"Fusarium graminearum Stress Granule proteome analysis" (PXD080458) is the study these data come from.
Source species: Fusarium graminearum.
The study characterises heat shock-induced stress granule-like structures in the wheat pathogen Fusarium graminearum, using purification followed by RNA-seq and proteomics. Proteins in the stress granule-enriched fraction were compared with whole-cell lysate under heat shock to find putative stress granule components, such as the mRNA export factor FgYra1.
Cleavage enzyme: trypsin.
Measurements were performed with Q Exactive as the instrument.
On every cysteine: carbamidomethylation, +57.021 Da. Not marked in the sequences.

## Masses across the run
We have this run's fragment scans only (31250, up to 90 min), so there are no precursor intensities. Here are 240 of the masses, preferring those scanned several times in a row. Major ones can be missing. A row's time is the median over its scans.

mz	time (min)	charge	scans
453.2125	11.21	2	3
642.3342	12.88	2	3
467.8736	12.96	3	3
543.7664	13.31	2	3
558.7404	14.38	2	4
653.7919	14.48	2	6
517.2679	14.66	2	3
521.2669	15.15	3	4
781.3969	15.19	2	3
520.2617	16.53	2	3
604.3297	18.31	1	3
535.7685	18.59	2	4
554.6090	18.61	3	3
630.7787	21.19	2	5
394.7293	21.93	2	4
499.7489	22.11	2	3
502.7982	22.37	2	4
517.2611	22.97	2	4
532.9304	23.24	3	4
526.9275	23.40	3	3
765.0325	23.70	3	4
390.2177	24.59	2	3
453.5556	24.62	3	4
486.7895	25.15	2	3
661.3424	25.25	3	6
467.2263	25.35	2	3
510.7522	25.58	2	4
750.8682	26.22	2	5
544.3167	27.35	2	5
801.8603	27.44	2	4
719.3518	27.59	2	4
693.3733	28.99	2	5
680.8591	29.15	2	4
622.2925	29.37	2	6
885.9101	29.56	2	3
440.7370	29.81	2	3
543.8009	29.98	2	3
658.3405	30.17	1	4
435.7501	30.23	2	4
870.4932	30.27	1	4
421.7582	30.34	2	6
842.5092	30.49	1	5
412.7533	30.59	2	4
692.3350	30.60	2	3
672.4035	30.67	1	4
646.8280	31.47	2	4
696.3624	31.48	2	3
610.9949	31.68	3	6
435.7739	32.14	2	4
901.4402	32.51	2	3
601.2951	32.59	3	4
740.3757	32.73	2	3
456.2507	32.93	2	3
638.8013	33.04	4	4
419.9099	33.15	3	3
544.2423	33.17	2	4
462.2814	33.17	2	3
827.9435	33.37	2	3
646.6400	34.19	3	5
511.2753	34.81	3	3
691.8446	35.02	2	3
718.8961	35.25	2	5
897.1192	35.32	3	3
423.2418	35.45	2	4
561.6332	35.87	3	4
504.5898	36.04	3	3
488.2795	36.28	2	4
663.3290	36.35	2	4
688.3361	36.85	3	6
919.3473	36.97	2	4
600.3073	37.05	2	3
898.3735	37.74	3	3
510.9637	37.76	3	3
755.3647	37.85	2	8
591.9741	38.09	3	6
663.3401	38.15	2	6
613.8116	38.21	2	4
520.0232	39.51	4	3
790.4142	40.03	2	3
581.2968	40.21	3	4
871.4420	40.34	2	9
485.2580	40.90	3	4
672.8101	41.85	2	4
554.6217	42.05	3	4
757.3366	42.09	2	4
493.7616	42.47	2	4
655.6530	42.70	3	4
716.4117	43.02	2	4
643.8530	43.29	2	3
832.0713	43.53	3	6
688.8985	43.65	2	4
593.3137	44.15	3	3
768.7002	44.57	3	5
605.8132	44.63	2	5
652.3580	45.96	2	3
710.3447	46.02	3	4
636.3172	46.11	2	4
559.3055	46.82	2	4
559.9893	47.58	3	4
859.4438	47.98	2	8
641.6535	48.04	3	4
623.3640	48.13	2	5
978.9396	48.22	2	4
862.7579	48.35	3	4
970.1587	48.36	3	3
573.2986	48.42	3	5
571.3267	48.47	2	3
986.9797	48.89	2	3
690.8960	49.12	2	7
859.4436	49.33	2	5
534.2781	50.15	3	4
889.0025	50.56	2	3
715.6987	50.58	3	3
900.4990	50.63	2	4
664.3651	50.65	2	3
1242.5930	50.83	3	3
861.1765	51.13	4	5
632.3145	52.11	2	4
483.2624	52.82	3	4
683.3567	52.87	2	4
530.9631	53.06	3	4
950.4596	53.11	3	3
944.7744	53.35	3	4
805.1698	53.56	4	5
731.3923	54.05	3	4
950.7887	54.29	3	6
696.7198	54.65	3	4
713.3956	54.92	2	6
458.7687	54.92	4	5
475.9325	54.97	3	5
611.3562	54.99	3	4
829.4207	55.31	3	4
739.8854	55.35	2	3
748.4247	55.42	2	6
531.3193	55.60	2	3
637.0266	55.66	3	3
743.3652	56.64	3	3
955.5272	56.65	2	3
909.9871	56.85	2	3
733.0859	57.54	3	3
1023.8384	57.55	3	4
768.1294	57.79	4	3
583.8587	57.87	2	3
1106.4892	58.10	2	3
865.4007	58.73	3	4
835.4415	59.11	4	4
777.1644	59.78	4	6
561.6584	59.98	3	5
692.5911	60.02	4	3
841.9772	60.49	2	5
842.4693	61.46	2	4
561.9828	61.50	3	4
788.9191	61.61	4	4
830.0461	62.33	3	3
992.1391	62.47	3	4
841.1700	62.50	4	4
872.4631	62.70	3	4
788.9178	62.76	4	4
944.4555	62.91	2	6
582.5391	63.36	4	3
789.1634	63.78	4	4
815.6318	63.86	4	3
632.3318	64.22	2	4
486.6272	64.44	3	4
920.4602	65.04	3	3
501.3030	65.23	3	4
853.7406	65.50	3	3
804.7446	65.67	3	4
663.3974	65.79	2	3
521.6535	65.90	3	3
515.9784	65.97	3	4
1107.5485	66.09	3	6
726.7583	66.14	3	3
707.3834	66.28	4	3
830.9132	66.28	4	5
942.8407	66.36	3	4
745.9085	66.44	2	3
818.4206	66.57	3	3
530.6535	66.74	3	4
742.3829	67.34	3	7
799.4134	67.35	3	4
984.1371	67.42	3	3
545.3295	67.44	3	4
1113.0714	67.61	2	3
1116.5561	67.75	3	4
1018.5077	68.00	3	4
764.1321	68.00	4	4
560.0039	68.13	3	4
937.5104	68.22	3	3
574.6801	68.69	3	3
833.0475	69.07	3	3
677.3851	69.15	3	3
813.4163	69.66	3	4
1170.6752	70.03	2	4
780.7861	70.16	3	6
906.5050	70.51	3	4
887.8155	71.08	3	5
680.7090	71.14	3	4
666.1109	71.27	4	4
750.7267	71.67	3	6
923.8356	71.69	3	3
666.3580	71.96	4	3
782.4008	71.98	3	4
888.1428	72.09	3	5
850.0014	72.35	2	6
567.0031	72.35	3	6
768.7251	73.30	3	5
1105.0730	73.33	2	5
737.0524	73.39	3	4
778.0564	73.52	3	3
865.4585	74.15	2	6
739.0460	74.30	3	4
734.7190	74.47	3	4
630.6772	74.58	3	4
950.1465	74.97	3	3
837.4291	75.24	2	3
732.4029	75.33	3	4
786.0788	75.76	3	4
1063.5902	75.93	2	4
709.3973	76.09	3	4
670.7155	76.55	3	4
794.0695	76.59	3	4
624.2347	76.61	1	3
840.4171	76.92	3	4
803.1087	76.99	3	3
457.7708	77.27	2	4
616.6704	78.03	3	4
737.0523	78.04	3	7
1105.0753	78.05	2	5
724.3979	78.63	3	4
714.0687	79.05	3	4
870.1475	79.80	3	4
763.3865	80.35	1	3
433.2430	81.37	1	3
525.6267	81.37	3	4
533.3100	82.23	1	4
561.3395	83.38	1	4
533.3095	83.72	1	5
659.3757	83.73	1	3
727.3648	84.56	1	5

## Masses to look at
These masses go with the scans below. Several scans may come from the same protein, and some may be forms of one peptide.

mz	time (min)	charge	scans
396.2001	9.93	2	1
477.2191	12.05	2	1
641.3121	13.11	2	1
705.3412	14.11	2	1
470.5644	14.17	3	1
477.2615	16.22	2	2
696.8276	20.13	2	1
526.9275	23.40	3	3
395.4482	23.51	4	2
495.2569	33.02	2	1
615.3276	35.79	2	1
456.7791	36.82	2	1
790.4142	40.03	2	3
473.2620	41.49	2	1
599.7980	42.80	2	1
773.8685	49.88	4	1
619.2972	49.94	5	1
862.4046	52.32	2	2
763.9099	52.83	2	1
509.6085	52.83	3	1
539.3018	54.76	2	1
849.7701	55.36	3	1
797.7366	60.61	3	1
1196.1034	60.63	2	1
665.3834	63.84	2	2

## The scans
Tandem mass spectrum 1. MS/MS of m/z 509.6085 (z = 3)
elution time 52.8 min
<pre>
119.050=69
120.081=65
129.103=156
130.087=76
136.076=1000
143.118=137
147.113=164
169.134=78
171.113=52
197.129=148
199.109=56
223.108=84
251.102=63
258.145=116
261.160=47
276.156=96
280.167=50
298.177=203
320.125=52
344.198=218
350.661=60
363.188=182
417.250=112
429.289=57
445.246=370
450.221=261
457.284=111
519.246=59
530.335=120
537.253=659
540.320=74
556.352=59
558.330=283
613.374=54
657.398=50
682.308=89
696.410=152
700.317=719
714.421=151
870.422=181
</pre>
Possible identities:
* TPVFIVGIYSSSEK (secure, 99%)
Interpreted peaks:
  120.081 immonium F
  129.103 y1-H2O
  130.087 y1-NH3
  136.076 immonium Y
  147.113 y1
  169.134 int. PV-CO
  171.113 a2
  197.129 int. PV
  199.109 b2
  223.108 int. YS-CO
  251.102 int. YS
  258.145 y2-H2O
  261.160 int. FI
  276.156 y2
  280.167 b3-H2O
  298.177 b3
  344.198 int. PVF
  350.661 y6++
  363.188 y3
  417.250 a4
  445.246 b4
  450.221 y4
  457.284 int. PVFI
  519.246 y5-H2O
  530.335 a5
  537.253 y5
  540.320 b5-H2O
  556.352 int. PVFIV
  558.330 b5
  613.374 int. PVFIVG
  657.398 b6
  682.308 y6-H2O
  696.410 b7-H2O
  700.317 y6
  714.421 b7
  870.422 y8

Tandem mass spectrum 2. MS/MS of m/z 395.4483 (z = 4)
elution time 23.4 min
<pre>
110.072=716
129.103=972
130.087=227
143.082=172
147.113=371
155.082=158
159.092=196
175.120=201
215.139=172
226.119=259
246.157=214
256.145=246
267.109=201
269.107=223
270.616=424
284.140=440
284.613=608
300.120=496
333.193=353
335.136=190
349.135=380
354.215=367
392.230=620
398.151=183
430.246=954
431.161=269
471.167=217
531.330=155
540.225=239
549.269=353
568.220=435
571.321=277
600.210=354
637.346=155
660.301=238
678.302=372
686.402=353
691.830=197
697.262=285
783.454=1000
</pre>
Possible identities:
* VPSDMHEPGAKPWK (probable, 90%)
Interpreted peaks:
  110.072 immonium H
  129.103 y1-H2O
  130.087 y1-NH3
  147.113 y1
  159.092 immonium W
  226.119 int. PGA
  300.120 int. PSD
  333.193 y2
  354.215 int. PGAK
  392.230 y7++
  398.151 int. MHE
  430.246 y3
  431.161 int. PSDM
  471.167 int. SDMH
  568.220 int. PSDMH
  637.346 int. PGAKPW
  686.402 y6
  691.830 y12++
  697.262 int. PSDMHE
  783.454 y7

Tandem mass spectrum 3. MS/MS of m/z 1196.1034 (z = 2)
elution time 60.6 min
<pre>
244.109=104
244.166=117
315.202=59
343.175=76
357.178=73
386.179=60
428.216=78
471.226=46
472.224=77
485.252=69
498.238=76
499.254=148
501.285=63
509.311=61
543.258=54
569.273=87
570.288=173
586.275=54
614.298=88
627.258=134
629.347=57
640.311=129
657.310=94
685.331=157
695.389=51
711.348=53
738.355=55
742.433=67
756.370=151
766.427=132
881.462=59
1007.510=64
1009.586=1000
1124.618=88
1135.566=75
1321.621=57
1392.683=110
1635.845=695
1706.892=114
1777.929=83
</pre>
Possible identities:
* WGVEAAAAPGEEVDPGLLQWAPK (secure, 99%)
Interpreted peaks:
  244.109 b2
  244.166 y2
  315.202 y3
  343.175 b3
  357.178 int. GVEA
  472.224 b4
  501.285 y4
  509.311 int. PGLLQ
  543.258 b5
  614.298 b6
  629.347 y5
  685.331 b7
  695.389 int. PGLLQW
  738.355 b8-H2O
  742.433 y6
  756.370 b8
  1009.586 y9
  1124.618 y10
  1635.845 y15
  1706.892 y16
  1777.929 y17

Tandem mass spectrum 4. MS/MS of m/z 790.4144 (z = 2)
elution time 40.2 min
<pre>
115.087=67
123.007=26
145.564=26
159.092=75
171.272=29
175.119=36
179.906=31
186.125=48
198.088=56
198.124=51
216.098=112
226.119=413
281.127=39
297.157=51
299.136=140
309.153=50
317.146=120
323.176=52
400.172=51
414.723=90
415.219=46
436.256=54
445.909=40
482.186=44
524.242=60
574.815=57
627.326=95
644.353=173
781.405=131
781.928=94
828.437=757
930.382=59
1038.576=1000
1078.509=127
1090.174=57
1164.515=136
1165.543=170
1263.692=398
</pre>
Possible identities:
* QSTPQPLPSPPFQR (probable, 90%)
Interpreted peaks:
  175.119 y1
  198.088 b2-H2O
  198.124 int. PQ-CO
  216.098 b2
  226.119 int. PQ
  299.136 b3-H2O
  317.146 b3
  414.723 y7++
  436.256 int. PQPL
  524.242 b5-H2O
  574.815 y10-H2O++
  627.326 y5-NH3
  644.353 y5
  781.405 precursor-H2O++
  828.437 y7
  1038.576 y9
  1263.692 y11

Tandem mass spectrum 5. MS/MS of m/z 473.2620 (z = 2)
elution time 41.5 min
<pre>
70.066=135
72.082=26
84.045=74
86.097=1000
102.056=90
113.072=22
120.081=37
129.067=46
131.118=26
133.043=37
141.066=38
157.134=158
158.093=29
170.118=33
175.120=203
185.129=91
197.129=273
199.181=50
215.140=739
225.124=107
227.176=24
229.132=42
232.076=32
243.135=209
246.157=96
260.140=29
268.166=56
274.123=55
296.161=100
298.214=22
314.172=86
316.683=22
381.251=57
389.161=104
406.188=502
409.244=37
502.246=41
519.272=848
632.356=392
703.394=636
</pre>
Possible identities:
* ELALLCAR (secure, 99%)
Interpreted peaks:
  84.045 immonium E-H2O
  86.097 immonium L/I
  102.056 a1
  133.043 immonium C(cam)
  157.134 int. LA-CO
  158.093 y1-NH3
  175.120 y1
  185.129 int. LA
  199.181 int. LL-CO
  215.140 a2
  225.124 b2-H2O
  227.176 int. LL
  229.132 y2-NH3
  232.076 int. CA
  243.135 b2
  246.157 y2
  260.140 y4++
  274.123 int. LC
  296.161 b3-H2O
  298.214 int. LAL
  314.172 b3
  316.683 y5++
  389.161 y3-NH3
  406.188 y3
  409.244 b4-H2O
  502.246 y4-NH3
  519.272 y4
  632.356 y5
  703.394 y6

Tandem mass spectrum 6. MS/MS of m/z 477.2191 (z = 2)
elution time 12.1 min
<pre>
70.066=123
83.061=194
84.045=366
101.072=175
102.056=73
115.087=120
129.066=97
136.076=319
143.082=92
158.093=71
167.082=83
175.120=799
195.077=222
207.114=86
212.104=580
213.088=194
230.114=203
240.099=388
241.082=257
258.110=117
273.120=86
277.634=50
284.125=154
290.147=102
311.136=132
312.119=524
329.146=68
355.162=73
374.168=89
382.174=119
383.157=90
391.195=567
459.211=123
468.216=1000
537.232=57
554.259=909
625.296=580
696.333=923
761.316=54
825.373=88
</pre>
Possible identities:
* QEAAYTDR (secure, 99%)
Interpreted peaks:
  84.045 immonium E-H2O
  101.072 a1
  102.056 immonium E
  115.087 int. AA-CO
  136.076 immonium Y
  143.082 int. AA
  158.093 y1-NH3
  175.120 y1
  230.114 a2
  240.099 b2-H2O
  241.082 b2-NH3
  258.110 b2
  273.120 y2-NH3
  277.634 y4++
  290.147 y2
  311.136 b3-H2O
  312.119 b3-NH3
  329.146 b3
  374.168 y3-NH3
  382.174 b4-H2O
  383.157 b4-NH3
  391.195 y3
  468.216 precursor-H2O++
  537.232 y4-NH3
  554.259 y4
  625.296 y5
  696.333 y6
  761.316 b7-H2O
  825.373 y7

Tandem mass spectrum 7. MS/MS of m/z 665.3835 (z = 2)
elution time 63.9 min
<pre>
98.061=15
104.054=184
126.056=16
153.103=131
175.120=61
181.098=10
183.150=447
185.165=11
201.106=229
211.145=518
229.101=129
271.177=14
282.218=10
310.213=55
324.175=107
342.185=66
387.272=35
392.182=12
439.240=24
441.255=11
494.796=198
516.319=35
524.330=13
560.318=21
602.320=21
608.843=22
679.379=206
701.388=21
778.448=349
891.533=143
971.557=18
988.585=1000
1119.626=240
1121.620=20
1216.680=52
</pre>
Possible identities:
* LPMPIVYEVLR (secure, 99%)
Interpreted peaks:
  104.054 immonium M
  175.120 y1
  183.150 a2
  201.106 int. PM-CO
  211.145 b2
  229.101 int. PM
  271.177 y2-NH3
  310.213 int. PIV
  324.175 b3-H2O
  342.185 b3
  387.272 y3
  392.182 int. VYE
  439.240 b4
  441.255 int. MPIV
  494.796 y8++
  516.319 y4
  560.318 y9++
  602.320 int. PIVYE
  608.843 y10++
  679.379 y5
  701.388 int. PIVYEV
  778.448 y6
  891.533 y7
  971.557 y8-NH3
  988.585 y8
  1119.626 y9
  1216.680 y10

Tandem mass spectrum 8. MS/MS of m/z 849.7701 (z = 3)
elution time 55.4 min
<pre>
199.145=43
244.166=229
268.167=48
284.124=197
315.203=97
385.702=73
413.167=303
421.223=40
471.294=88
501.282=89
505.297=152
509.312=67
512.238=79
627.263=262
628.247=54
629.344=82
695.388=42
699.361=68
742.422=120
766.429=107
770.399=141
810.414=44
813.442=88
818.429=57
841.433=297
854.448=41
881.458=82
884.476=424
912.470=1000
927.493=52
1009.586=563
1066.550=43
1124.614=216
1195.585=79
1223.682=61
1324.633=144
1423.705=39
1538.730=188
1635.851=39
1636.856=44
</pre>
Against scan 3, the neutral mass is about 156.10 Da heavier. Recurring here: that scan's y2, y3, y4, y5, y6, y9, y10 and y15. Moved by the same mass: that scan's b5 to 699.361 (b6 here), b6 to 770.399 (b7 here), b7 to 841.433 (b8 here), b8 to 912.470 (b9 here).
Possible identities:
* RWGVEAAAAPGEEVDPGLLQWAPK (secure, 99%)
Interpreted peaks:
  244.166 y2
  268.167 int. PGL
  284.124 int. PGE
  315.203 y3
  385.702 b7++
  413.167 int. PGEE
  421.223 b8++
  501.282 y4
  505.297 y9++
  509.312 int. PGLLQ
  512.238 int. PGEEV
  627.263 int. PGEEVD
  629.344 y5
  695.388 int. PGLLQW
  699.361 b6
  742.422 y6
  770.399 b7
  813.442 a8
  818.429 y15++
  841.433 b8
  884.476 a9
  912.470 b9
  1009.586 y9
  1066.550 b11
  1124.614 y10
  1195.585 b12
  1223.682 y11
  1324.633 b13
  1423.705 b14
  1538.730 b15
  1635.851 y15
  1636.856 y15 isotope

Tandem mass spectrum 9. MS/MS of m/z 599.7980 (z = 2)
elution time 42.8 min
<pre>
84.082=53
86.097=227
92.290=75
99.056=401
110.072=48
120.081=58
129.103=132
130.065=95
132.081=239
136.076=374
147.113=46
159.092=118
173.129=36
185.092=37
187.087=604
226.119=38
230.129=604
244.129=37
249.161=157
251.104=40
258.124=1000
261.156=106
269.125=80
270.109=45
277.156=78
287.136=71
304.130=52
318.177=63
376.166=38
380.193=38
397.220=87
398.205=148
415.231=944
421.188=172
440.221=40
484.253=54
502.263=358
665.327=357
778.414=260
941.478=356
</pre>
Possible identities:
* AWYLYSPGNK (secure, 99%)
Interpreted peaks:
  84.082 immonium K-NH3
  86.097 immonium L/I
  129.103 y1-H2O
  136.076 immonium Y
  147.113 y1
  159.092 immonium W
  185.092 int. SP
  230.129 a2
  244.129 y2-NH3
  249.161 int. YL-CO
  251.104 int. YS
  258.124 b2
  261.156 y2
  269.125 int. PGN
  277.156 int. YL
  318.177 y3
  397.220 y4-H2O
  398.205 y4-NH3
  415.231 y4
  421.188 b3
  440.221 int. YLY
  484.253 y5-H2O
  502.263 y5
  665.327 y6
  778.414 y7
  941.478 y8

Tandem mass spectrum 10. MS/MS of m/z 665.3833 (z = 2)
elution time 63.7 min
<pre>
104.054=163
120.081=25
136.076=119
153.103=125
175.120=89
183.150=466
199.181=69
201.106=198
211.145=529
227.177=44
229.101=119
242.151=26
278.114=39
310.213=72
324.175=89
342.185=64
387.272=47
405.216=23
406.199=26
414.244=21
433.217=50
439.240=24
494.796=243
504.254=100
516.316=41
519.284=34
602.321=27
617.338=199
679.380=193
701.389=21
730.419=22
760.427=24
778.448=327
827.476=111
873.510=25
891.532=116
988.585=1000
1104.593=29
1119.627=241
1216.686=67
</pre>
Same precursor as scan 7 and at about the same time. Shared peaks include that scan's y4, y5, y6, y7, y8, y8++, y9 and y10.
Possible identities:
* LPMPIVYEVLR (secure, 99%)
Interpreted peaks:
  104.054 immonium M
  136.076 immonium Y
  175.120 y1
  183.150 a2
  201.106 int. PM-CO
  211.145 b2
  229.101 int. PM
  310.213 int. PIV
  324.175 b3-H2O
  342.185 b3
  387.272 y3
  439.240 b4
  494.796 y8++
  516.316 y4
  602.321 int. PIVYE
  679.380 y5
  701.389 int. PIVYEV
  778.448 y6
  891.532 y7
  988.585 y8
  1119.627 y9
  1216.686 y10

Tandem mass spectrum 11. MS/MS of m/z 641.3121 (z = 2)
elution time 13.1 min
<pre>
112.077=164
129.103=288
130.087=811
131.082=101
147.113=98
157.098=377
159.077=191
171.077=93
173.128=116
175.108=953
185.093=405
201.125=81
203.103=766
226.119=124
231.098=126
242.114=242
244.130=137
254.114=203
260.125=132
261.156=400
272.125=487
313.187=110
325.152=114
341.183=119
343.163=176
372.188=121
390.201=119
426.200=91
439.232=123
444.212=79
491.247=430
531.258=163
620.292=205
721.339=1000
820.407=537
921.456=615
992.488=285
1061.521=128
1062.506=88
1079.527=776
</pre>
Possible identities:
* TTSATVTETENK (secure, 99%)
Interpreted peaks:
  129.103 y1-H2O
  130.087 y1-NH3
  131.082 int. SA-CO
  147.113 y1
  159.077 int. SA
  173.128 int. TV-CO
  175.108 a2
  185.093 b2-H2O
  201.125 int. TV
  203.103 b2
  231.098 int. TE
  242.114 int. TSA-H2O
  244.130 y2-NH3
  260.125 int. TSA
  261.156 y2
  272.125 b3-H2O
  343.163 b4-H2O
  372.188 y3-H2O
  390.201 y3
  444.212 b5-H2O
  491.247 y4
  531.258 y10-H2O++
  620.292 y5
  721.339 y6
  820.407 y7
  921.456 y8
  992.488 y9
  1061.521 y10-H2O
  1062.506 y10-NH3
  1079.527 y10

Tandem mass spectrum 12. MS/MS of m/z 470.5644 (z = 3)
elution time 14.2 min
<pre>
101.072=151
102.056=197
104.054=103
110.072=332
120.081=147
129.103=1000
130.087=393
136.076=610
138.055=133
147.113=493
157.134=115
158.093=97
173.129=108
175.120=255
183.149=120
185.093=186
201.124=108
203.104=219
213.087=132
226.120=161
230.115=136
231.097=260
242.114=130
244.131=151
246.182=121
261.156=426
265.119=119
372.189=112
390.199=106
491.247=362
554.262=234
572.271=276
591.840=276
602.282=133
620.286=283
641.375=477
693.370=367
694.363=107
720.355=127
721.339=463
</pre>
Against scan 11, the neutral mass is about 128.06 Da heavier. The peaks in common include that scan's y1, y2, y3, y4, y5 and y6.
Possible identities:
* QTTSATVTETENK (secure, 99%)
Interpreted peaks:
  101.072 a1
  102.056 immonium E
  129.103 y1-H2O
  130.087 y1-NH3
  147.113 y1
  213.087 b2-NH3
  230.115 b2
  244.131 y2-NH3
  261.156 y2
  372.189 y3-H2O
  390.199 y3
  491.247 y4
  572.271 b6-H2O
  602.282 y5-H2O
  620.286 y5
  721.339 y6

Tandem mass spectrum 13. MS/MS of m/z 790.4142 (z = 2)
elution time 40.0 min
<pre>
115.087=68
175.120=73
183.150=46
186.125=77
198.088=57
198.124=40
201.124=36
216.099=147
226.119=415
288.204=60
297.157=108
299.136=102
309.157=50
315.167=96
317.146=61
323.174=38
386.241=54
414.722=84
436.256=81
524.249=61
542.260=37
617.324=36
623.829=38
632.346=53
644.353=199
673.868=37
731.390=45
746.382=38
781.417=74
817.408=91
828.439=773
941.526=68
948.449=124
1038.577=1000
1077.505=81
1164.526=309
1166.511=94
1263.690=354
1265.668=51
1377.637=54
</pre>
The same precursor as scan 4 and at about the same time. The peaks in common include that scan's b2, b3, y1, y5, y7, y7++, y9 and y11.
Possible identities:
* QSTPQPLPSPPFQR (secure, 99%)
Interpreted peaks:
  175.120 y1
  198.088 b2-H2O
  198.124 int. PQ-CO
  216.099 b2
  226.119 int. PQ
  299.136 b3-H2O
  317.146 b3
  323.174 int. PQP
  414.722 y7++
  436.256 int. PQPL
  524.249 b5-H2O
  542.260 b5
  623.829 y11-NH3++
  632.346 y11++
  644.353 y5
  673.868 y12-H2O++
  731.390 y6
  781.417 precursor-H2O++
  828.439 y7
  941.526 y8
  1038.577 y9
  1263.690 y11
Probably mixed in: VTNVSEMAEEAELR [z=2] - b2 201.124, y2 288.204, b3 315.167, y5 617.324, y7 817.408, y8 948.449, y10 1164.526, y12 1377.637

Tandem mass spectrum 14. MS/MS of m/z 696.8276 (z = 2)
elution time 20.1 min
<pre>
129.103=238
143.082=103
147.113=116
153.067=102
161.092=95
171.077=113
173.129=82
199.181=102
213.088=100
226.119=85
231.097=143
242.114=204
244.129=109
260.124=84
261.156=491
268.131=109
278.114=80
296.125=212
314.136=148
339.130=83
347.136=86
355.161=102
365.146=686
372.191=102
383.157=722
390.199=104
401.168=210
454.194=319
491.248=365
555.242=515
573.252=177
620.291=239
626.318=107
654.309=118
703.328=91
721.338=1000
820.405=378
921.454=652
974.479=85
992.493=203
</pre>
Compared with scan 12, the neutral mass is about 17.03 Da lighter. Recurring here: scan 12's y1, y2, y3, y4, y5 and y6. Shifted by that mass: that scan's b2 to 213.088.
Possible identities:
* (-17.03)-QTTSATVTETENK (secure, 99%)
Interpreted peaks:
  129.103 y1-H2O
  147.113 y1
  213.088 b2
  231.097 int. TE
  242.114 int. TSA-H2O
  244.129 y2-NH3
  260.124 int. TSA
  261.156 y2
  296.125 b3-H2O
  314.136 b3
  372.191 y3-H2O
  383.157 b4-H2O
  390.199 y3
  401.168 b4
  454.194 b5-H2O
  491.248 y4
  555.242 b6-H2O
  573.252 b6
  620.291 y5
  654.309 b7-H2O
  703.328 y6-H2O
  721.338 y6
  820.405 y7
  921.454 y8
  974.479 y9-H2O
  992.493 y9

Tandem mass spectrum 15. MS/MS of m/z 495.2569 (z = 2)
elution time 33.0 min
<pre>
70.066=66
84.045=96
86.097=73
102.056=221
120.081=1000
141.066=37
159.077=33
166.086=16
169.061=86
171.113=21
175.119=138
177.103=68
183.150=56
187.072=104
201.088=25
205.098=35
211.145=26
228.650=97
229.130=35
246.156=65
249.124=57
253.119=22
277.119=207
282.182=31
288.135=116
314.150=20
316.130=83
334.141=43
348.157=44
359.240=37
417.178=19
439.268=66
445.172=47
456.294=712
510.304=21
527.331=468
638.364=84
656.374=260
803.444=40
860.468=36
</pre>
Possible identities:
* EGFEAPIAR (secure, 99%)
Interpreted peaks:
  70.066 immonium P
  84.045 immonium E-H2O
  86.097 immonium L/I
  102.056 a1
  120.081 immonium F
  159.077 a2
  169.061 b2-H2O
  175.119 y1
  177.103 int. GF-CO
  183.150 int. PI-CO
  187.072 b2
  201.088 int. EA
  205.098 int. GF
  211.145 int. PI
  228.650 y4++
  229.130 y2-NH3
  246.156 y2
  249.124 int. FE-CO
  277.119 int. FE
  282.182 int. API
  316.130 b3-H2O
  334.141 b3
  348.157 int. FEA
  359.240 y3
  439.268 y4-NH3
  445.172 b4-H2O
  456.294 y4
  510.304 y5-NH3
  527.331 y5
  638.364 y6-H2O
  656.374 y6
  803.444 y7
  860.468 y8

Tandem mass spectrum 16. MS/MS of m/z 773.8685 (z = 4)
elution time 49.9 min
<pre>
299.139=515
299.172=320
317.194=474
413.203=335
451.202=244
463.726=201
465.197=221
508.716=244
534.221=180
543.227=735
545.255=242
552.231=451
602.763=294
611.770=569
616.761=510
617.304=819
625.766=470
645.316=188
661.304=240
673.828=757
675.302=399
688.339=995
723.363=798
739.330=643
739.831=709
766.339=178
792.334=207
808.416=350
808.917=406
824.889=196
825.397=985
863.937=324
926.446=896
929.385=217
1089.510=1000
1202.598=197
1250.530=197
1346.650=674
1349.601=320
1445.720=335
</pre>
Possible identities:
* YYQHEAHSSFVQAVVGSIYTHAGQDAAR (secure, 99%)
Interpreted peaks:
  299.139 a2
  299.172 int. VQA
  317.194 y3
  413.203 y8++
  463.726 y9++
  465.197 b7++
  508.716 b8++
  543.227 b9-H2O++
  545.255 y10++
  552.231 b9++
  616.761 b10-H2O++
  617.304 y6
  625.766 b10++
  645.316 y12++
  673.828 y13++
  675.302 b11++
  688.339 y7
  723.363 y14++
  739.330 b12++
  739.831 b12++ isotope
  766.339 b13-NH3++
  792.334 b6
  808.416 y16++
  808.917 y16++ isotope
  825.397 y8
  863.937 y17-NH3++
  926.446 y9
  929.385 b7
  1089.510 y10
  1202.598 y11
  1250.530 b10
  1346.650 y13
  1349.601 b11
  1445.720 y14

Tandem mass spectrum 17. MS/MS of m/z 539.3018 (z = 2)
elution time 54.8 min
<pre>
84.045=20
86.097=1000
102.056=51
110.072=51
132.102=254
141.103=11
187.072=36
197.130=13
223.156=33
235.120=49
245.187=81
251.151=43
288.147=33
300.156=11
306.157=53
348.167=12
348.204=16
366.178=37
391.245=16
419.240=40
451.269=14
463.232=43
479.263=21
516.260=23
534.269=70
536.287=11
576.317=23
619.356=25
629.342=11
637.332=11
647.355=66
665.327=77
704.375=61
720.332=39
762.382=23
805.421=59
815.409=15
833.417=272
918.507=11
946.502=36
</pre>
Possible identities:
* APHIDIGEII (secure, 99%)
Interpreted peaks:
  84.045 immonium E-H2O
  86.097 immonium L/I
  102.056 immonium E
  110.072 immonium H
  132.102 y1
  141.103 a2
  187.072 int. GE
  223.156 int. HI-CO
  235.120 int. PH
  245.187 y2
  251.151 int. HI
  288.147 b3-H2O
  300.156 int. IGE
  306.157 b3
  348.204 int. PHI
  366.178 int. HID
  391.245 a4
  419.240 b4
  463.232 int. PHID
  479.263 int. HIDI
  516.260 b5-H2O
  534.269 b5
  576.317 int. PHIDI
  619.356 a6
  629.342 b6-H2O
  647.355 b6
  704.375 b7
  805.421 a8
  815.409 b8-H2O
  833.417 b8
  918.507 a9
  946.502 b9

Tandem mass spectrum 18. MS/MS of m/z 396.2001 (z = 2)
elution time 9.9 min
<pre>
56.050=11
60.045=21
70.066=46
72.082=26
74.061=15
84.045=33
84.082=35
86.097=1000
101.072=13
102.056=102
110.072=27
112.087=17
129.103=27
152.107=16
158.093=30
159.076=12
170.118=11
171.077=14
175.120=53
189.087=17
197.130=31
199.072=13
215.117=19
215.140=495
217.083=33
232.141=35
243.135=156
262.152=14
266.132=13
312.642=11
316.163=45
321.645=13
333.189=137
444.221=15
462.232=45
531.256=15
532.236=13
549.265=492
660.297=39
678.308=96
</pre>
Possible identities:
* LESETGR (secure, 99%)
Interpreted peaks:
  60.045 immonium S
  74.061 immonium T
  84.045 immonium E-H2O
  86.097 immonium L/I
  102.056 immonium E
  112.087 immonium R-NH3
  158.093 y1-NH3
  159.076 int. TG
  175.120 y1
  189.087 int. ES-CO
  199.072 int. ES-H2O
  215.117 y2-NH3
  215.140 a2
  217.083 int. ES
  232.141 y2
  243.135 b2
  266.132 y5-H2O++
  316.163 y3-NH3
  333.189 y3
  444.221 y4-H2O
  462.232 y4
  531.256 y5-H2O
  532.236 y5-NH3
  549.265 y5
  660.297 y6-H2O
  678.308 y6

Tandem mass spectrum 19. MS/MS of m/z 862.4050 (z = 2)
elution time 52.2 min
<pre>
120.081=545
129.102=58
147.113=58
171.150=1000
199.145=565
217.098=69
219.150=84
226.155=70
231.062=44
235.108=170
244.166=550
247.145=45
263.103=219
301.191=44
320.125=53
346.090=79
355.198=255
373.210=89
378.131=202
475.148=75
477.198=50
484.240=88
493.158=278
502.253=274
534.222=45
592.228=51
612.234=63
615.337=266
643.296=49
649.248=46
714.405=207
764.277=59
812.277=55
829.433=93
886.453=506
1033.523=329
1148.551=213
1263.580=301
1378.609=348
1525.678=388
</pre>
Possible identities:
* VVFDDDFGDVIEEPK (secure, 99%)
Interpreted peaks:
  120.081 immonium F
  129.102 y1-H2O
  147.113 y1
  171.150 a2
  199.145 b2
  219.150 int. VF-CO
  226.155 y2-H2O
  231.062 int. DD
  235.108 int. FD-CO
  244.166 y2
  247.145 int. VF
  263.103 int. FD
  320.125 int. DFG
  346.090 int. DDD
  355.198 y3-H2O
  373.210 y3
  378.131 int. FDD
  477.198 int. VFDD
  484.240 y4-H2O
  493.158 int. FDDD
  502.253 y4
  615.337 y5
  714.405 y6
  829.433 y7
  886.453 y8
  1033.523 y9
  1148.551 y10
  1263.580 y11
  1378.609 y12
  1525.678 y13

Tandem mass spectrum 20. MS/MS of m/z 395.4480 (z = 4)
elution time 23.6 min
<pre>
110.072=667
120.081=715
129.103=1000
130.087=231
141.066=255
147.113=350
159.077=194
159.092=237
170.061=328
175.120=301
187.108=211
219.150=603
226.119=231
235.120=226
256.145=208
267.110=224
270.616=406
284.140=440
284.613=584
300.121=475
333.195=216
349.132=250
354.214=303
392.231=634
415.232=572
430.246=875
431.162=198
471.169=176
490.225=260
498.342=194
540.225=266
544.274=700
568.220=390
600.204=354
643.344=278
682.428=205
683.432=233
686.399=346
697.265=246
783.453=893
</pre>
Same precursor as scan 2 and at about the same time. The peaks in common include scan 2's y1, y2, y3, y6, y7 and y7++.
Possible identities:
* VPSDMHEPGAKPWK (probable, 90%)
Interpreted peaks:
  110.072 immonium H
  129.103 y1-H2O
  130.087 y1-NH3
  147.113 y1
  159.092 immonium W
  226.119 int. PGA
  300.121 int. PSD
  333.195 y2
  354.214 int. PGAK
  392.231 y7++
  430.246 y3
  431.162 int. PSDM
  471.169 int. SDMH
  568.220 int. PSDMH
  686.399 y6
  697.265 int. PSDMHE
  783.453 y7

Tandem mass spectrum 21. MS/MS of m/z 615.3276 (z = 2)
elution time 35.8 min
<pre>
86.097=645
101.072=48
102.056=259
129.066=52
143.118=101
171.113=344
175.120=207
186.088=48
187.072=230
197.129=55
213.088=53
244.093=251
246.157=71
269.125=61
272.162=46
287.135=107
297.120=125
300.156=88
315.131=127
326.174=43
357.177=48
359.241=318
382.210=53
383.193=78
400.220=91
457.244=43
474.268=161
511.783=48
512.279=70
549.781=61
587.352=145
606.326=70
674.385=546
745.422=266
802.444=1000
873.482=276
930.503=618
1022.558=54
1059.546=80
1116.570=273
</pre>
Possible identities:
* LGEGAGASLDLAR (secure, 99%)
Interpreted peaks:
  86.097 immonium L/I
  101.072 int. GA-CO
  102.056 immonium E
  129.066 int. GA
  143.118 a2
  171.113 b2
  175.120 y1
  186.088 int. GAG
  187.072 int. GE
  244.093 int. GEG
  246.157 y2
  272.162 a3
  287.135 int. AGAS
  300.156 b3
  315.131 int. GEGA
  357.177 b4
  359.241 y3
  457.244 y4-NH3
  474.268 y4
  549.781 y12-H2O++
  587.352 y5
  606.326 precursor-H2O++
  674.385 y6
  745.422 y7
  802.444 y8
  873.482 y9
  930.503 y10
  1059.546 y11
  1116.570 y12

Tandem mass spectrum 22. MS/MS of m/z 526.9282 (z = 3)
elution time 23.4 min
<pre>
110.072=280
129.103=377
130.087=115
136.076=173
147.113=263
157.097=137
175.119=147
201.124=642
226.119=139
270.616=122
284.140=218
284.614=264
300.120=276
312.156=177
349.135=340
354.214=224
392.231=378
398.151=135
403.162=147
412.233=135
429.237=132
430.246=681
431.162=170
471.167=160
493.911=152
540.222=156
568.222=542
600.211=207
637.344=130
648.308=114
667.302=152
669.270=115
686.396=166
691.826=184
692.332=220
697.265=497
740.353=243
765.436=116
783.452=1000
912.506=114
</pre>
Same neutral mass as scan 20, in a different charge state and at about the same time. Recurring here: that scan's y1, y3, y6, y7 and y7++.
Possible identities:
* VPSDMHEPGAKPWK (secure, 99%)
Interpreted peaks:
  110.072 immonium H
  129.103 y1-H2O
  130.087 y1-NH3
  147.113 y1
  226.119 int. PGA
  300.120 int. PSD
  354.214 int. PGAK
  392.231 y7++
  398.151 int. MHE
  412.233 y3-H2O
  430.246 y3
  431.162 int. PSDM
  471.167 int. SDMH
  493.911 y13+++
  568.222 int. PSDMH
  637.344 int. PGAKPW
  648.308 y11++
  686.396 y6
  691.826 y12++
  692.332 y12++ isotope
  697.265 int. PSDMHE
  740.353 y13++
  783.452 y7
  912.506 y8

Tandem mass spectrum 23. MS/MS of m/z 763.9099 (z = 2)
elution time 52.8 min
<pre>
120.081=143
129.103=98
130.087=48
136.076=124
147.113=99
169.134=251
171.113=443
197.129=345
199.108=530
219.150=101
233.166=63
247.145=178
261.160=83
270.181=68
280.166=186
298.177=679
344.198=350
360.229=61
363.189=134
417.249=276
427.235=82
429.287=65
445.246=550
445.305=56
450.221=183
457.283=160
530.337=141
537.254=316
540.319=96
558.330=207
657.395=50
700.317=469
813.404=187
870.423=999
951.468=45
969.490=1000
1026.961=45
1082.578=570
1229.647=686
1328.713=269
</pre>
Same neutral mass as scan 1, at another charge and at about the same time. Recurring here: scan 1's b5, b6, y1, y3, y4, y5, y6 and y8.
Possible identities:
* TPVFIVGIYSSSEK (secure, 99%)
Interpreted peaks:
  120.081 immonium F
  129.103 y1-H2O
  130.087 y1-NH3
  136.076 immonium Y
  147.113 y1
  169.134 int. PV-CO
  171.113 a2
  197.129 int. PV
  199.108 b2
  219.150 int. VF-CO
  233.166 int. FI-CO
  247.145 int. VF
  261.160 int. FI
  270.181 a3
  280.166 b3-H2O
  298.177 b3
  344.198 int. PVF
  360.229 int. VFI
  363.189 y3
  417.249 a4
  427.235 b4-H2O
  445.246 b4
  450.221 y4
  457.283 int. PVFI
  530.337 a5
  537.254 y5
  540.319 b5-H2O
  558.330 b5
  657.395 b6
  700.317 y6
  813.404 y7
  870.423 y8
  969.490 y9
  1082.578 y10
  1229.647 y11
  1328.713 y12

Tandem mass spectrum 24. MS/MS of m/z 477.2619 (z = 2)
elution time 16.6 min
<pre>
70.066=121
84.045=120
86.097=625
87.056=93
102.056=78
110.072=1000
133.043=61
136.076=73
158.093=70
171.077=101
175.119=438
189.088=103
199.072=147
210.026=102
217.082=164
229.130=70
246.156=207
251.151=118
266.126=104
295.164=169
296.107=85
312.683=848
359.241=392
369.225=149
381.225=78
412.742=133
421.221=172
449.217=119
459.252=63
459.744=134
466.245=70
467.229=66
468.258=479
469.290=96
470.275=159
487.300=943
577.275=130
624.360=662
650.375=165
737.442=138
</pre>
Possible identities:
* ESLHQIAR (secure, 99%)
Interpreted peaks:
  84.045 immonium E-H2O
  86.097 immonium L/I
  102.056 a1
  110.072 immonium H
  158.093 y1-NH3
  175.119 y1
  189.088 a2
  199.072 b2-H2O
  217.082 b2
  229.130 y2-NH3
  246.156 y2
  251.151 int. LH
  266.126 int. HQ
  312.683 y5++
  359.241 y3
  369.225 y6++
  412.742 y7++
  449.217 b4-H2O
  466.245 int. SLHQ
  467.229 b4
  468.258 precursor-H2O++
  469.290 y4-H2O
  470.275 y4-NH3
  487.300 y4
  577.275 b5-H2O
  624.360 y5
  737.442 y6

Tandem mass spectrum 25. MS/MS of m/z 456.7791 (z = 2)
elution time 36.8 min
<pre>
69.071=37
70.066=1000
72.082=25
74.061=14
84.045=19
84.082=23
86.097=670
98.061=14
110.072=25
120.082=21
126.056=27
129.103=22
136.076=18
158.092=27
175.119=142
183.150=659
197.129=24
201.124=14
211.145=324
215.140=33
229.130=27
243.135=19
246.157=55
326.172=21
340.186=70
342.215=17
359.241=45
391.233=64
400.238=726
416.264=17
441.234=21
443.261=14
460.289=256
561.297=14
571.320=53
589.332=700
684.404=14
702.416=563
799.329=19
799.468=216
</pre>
Possible identities:
* IPLETLAR (secure, 99%)
Interpreted peaks:
  70.066 immonium P
  74.061 immonium T
  84.045 immonium E-H2O
  86.097 immonium L/I
  158.092 y1-NH3
  175.119 y1
  183.150 a2
  197.129 int. TL-H2O
  211.145 b2
  215.140 int. TL
  229.130 y2-NH3
  243.135 int. LE
  246.157 y2
  340.186 int. PLE
  342.215 y3-NH3
  359.241 y3
  391.233 y7-H2O++
  400.238 y7++
  441.234 int. PLET
  443.261 y4-NH3
  460.289 y4
  571.320 y5-H2O
  589.332 y5
  684.404 y6-H2O
  702.416 y6
  799.468 y7

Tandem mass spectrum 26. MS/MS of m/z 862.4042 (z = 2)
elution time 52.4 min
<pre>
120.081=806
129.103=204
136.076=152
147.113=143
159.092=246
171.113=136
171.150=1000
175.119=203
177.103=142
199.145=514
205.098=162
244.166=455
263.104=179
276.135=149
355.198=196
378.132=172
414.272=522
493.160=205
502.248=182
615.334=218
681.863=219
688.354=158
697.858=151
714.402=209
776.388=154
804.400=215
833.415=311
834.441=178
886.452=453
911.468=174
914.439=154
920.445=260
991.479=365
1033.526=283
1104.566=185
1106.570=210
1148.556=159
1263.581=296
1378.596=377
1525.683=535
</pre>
Same precursor as scan 19 and at about the same time. The peaks in common include that scan's y5, y6, y8, y9, y10, y11, y12 and y13.
Possible identities:
* VVFDDDFGDVIEEPK (secure, 99%)
Interpreted peaks:
  120.081 immonium F
  129.103 y1-H2O
  147.113 y1
  171.150 a2
  177.103 int. FG-CO
  199.145 b2
  205.098 int. FG
  244.166 y2
  263.104 int. FD
  355.198 y3-H2O
  378.132 int. FDD
  493.160 int. FDDD
  502.248 y4
  615.334 y5
  714.402 y6
  886.452 y8
  1033.526 y9
  1148.556 y10
  1263.581 y11
  1378.596 y12
  1525.683 y13

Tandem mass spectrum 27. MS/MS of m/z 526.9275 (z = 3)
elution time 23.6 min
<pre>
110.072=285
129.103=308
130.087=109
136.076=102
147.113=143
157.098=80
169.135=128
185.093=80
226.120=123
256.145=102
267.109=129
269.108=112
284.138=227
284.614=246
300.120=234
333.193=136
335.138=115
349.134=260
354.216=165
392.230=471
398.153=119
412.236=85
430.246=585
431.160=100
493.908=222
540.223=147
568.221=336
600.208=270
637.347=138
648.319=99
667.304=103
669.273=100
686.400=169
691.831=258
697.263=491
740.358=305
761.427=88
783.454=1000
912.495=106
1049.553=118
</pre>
Same precursor as scan 22 and at about the same time. The peaks in common include that scan's y6, y7, y7++, y8, y11++, y12++, y13++ and y13+++.
Possible identities:
* VPSDMHEPGAKPWK (secure, 99%)
Interpreted peaks:
  110.072 immonium H
  129.103 y1-H2O
  130.087 y1-NH3
  147.113 y1
  157.098 int. PS-CO
  169.135 a2
  185.093 int. PS
  226.120 int. PGA
  256.145 int. PW-CO
  267.109 int. HE
  269.108 int. MH
  284.138 int. PW
  300.120 int. PSD
  333.193 y2
  354.216 int. PGAK
  392.230 y7++
  398.153 int. MHE
  412.236 y3-H2O
  430.246 y3
  431.160 int. PSDM
  493.908 y13+++
  568.221 int. PSDMH
  637.347 int. PGAKPW
  648.319 y11++
  686.400 y6
  691.831 y12++
  697.263 int. PSDMHE
  740.358 y13++
  783.454 y7
  912.495 y8
  1049.553 y9

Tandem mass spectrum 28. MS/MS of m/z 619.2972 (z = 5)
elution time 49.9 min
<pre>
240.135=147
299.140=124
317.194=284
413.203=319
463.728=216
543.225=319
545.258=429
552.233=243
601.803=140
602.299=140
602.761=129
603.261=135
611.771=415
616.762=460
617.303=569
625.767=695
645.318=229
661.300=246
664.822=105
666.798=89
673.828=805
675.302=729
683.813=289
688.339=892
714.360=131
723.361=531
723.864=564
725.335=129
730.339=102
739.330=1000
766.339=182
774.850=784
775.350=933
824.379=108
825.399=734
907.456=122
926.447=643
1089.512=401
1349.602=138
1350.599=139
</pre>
Same neutral mass as scan 16, at another charge and at about the same time. The peaks in common include scan 16's y8++, y9, y9++, y10, y10++, y12++, y13++ and y14++.
Possible identities:
* YYQHEAHSSFVQAVVGSIYTHAGQDAAR (secure, 99%)
Interpreted peaks:
  299.140 a2
  317.194 y3
  413.203 y8++
  463.728 y9++
  543.225 b9-H2O++
  545.258 y10++
  552.233 b9++
  601.803 y11++
  602.299 y11++ isotope
  616.762 b10-H2O++
  617.303 y6
  625.767 b10++
  645.318 y12++
  664.822 y13-H2O++
  673.828 y13++
  675.302 b11++
  688.339 y7
  714.360 y14-H2O++
  723.361 y14++
  723.864 y14++ isotope
  739.330 b12++
  766.339 b13-NH3++
  774.850 b13++
  775.350 b13++ isotope
  824.379 b14++
  825.399 y8
  926.447 y9
  1089.512 y10
  1349.602 b11
  1350.599 b11 isotope

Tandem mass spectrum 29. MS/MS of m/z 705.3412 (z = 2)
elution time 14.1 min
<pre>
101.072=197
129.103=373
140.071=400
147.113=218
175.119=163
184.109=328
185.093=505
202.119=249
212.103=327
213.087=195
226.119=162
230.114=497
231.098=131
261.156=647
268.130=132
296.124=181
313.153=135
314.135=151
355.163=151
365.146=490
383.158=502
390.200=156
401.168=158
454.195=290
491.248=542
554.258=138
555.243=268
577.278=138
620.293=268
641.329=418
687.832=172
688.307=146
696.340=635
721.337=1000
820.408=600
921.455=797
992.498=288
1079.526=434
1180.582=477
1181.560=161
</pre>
Same neutral mass as scan 12, at another charge and at about the same time. Shared peaks include that scan's b2, y1, y2, y3, y4, y5 and y6.
Possible identities:
* QTTSATVTETENK (secure, 99%)
Interpreted peaks:
  101.072 a1
  129.103 y1-H2O
  147.113 y1
  202.119 a2
  212.103 b2-H2O
  213.087 b2-NH3
  230.114 b2
  231.098 int. TE
  261.156 y2
  313.153 b3-H2O
  314.135 b3-NH3
  390.200 y3
  401.168 b4-NH3
  491.248 y4
  620.293 y5
  696.340 precursor-H2O++
  721.337 y6
  820.408 y7
  921.455 y8
  992.498 y9
  1079.526 y10
  1180.582 y11

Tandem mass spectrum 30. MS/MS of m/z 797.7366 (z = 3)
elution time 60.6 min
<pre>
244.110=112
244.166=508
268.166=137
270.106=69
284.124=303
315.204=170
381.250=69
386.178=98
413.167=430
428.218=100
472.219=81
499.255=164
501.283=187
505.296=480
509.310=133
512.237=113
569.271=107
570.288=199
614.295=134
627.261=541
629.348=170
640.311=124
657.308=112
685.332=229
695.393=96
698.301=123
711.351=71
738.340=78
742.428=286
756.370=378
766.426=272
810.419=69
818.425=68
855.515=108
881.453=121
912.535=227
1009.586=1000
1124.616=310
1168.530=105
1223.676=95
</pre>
Same neutral mass as scan 3, at another charge and at about the same time. The peaks in common include scan 3's b8, y2, y3, y4, y5, y6, y9 and y10.
Possible identities:
* WGVEAAAAPGEEVDPGLLQWAPK (secure, 99%)
Interpreted peaks:
  244.110 b2
  244.166 y2
  268.166 int. PGL
  284.124 int. PGE
  315.204 y3
  381.250 int. PGLL
  413.167 int. PGEE
  472.219 b4
  501.283 y4
  505.296 y9++
  509.310 int. PGLLQ
  512.237 int. PGEEV
  614.295 b6
  627.261 int. PGEEVD
  629.348 y5
  685.332 b7
  695.393 int. PGLLQW
  742.428 y6
  756.370 b8
  818.425 y15++
  855.515 y7
  912.535 y8
  1009.586 y9
  1124.616 y10
  1168.530 b12
  1223.676 y11

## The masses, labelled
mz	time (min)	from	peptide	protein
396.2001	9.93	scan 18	LESETGR	Large ribosomal subunit protein mL44 (A0A2H3HRB0)
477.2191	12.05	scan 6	QEAAYTDR	Large ribosomal subunit protein mL44 (A0A2H3HRB0)
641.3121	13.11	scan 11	TTSATVTETENK	Large ribosomal subunit protein mL44 (A0A2H3HRB0)
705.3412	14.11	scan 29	QTTSATVTETENK	Large ribosomal subunit protein mL44 (A0A2H3HRB0)
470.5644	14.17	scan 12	QTTSATVTETENK	Large ribosomal subunit protein mL44 (A0A2H3HRB0)
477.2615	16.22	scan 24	ESLHQIAR	Large ribosomal subunit protein mL44 (A0A2H3HRB0)
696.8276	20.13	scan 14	(-17.03)-QTTSATVTETENK	Large ribosomal subunit protein mL44 (A0A2H3HRB0)
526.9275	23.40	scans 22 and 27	VPSDMHEPGAKPWK	Large ribosomal subunit protein mL44 (A0A2H3HRB0)
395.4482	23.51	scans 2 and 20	VPSDMHEPGAKPWK	Large ribosomal subunit protein mL44 (A0A2H3HRB0)
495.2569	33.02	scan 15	EGFEAPIAR	Large ribosomal subunit protein mL44 (A0A2H3HRB0)
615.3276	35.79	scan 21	LGEGAGASLDLAR	Large ribosomal subunit protein mL44 (A0A2H3HRB0)
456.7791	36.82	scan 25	IPLETLAR	Large ribosomal subunit protein mL44 (A0A2H3HRB0)
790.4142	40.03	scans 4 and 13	QSTPQPLPSPPFQR	Large ribosomal subunit protein mL44 (A0A2H3HRB0)
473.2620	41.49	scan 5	ELALLCAR	Large ribosomal subunit protein mL44 (A0A2H3HRB0)
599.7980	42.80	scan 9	AWYLYSPGNK	Large ribosomal subunit protein mL44 (A0A2H3HRB0)
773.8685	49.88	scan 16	YYQHEAHSSFVQAVVGSIYTHAGQDAAR	Large ribosomal subunit protein mL44 (A0A2H3HRB0)
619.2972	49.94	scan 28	YYQHEAHSSFVQAVVGSIYTHAGQDAAR	Large ribosomal subunit protein mL44 (A0A2H3HRB0)
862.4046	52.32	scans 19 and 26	VVFDDDFGDVIEEPK	Large ribosomal subunit protein mL44 (A0A2H3HRB0)
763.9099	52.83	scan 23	TPVFIVGIYSSSEK	Large ribosomal subunit protein mL44 (A0A2H3HRB0)
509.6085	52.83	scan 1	TPVFIVGIYSSSEK	Large ribosomal subunit protein mL44 (A0A2H3HRB0)
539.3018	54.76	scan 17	APHIDIGEII	Large ribosomal subunit protein mL44 (A0A2H3HRB0)
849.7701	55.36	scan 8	RWGVEAAAAPGEEVDPGLLQWAPK	Large ribosomal subunit protein mL44 (A0A2H3HRB0)
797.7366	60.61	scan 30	WGVEAAAAPGEEVDPGLLQWAPK	Large ribosomal subunit protein mL44 (A0A2H3HRB0)
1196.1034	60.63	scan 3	WGVEAAAAPGEEVDPGLLQWAPK	Large ribosomal subunit protein mL44 (A0A2H3HRB0)
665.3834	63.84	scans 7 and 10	LPMPIVYEVLR	Large ribosomal subunit protein mL44 (A0A2H3HRB0)

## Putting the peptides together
- Scans 1, 2, 3, 4, 5, 6, 7, 8, 9, 10, 11, 12, 13, 14, 15, 16, 17, 18, 19, 20, 21, 22, 23, 24, 25, 26, 27, 28, 29 and 30: 19 peptides of Large ribosomal subunit protein mL44 (FUG_LOCUS511907, A0A2H3HRB0, Gibberella zeae). These scans cover residues 38-64, 84-91, 132-142, 148-179, 192-199, 210-224, 232-259, 285-308, 312-338, 348-357 and 360-383 of its 383 residues.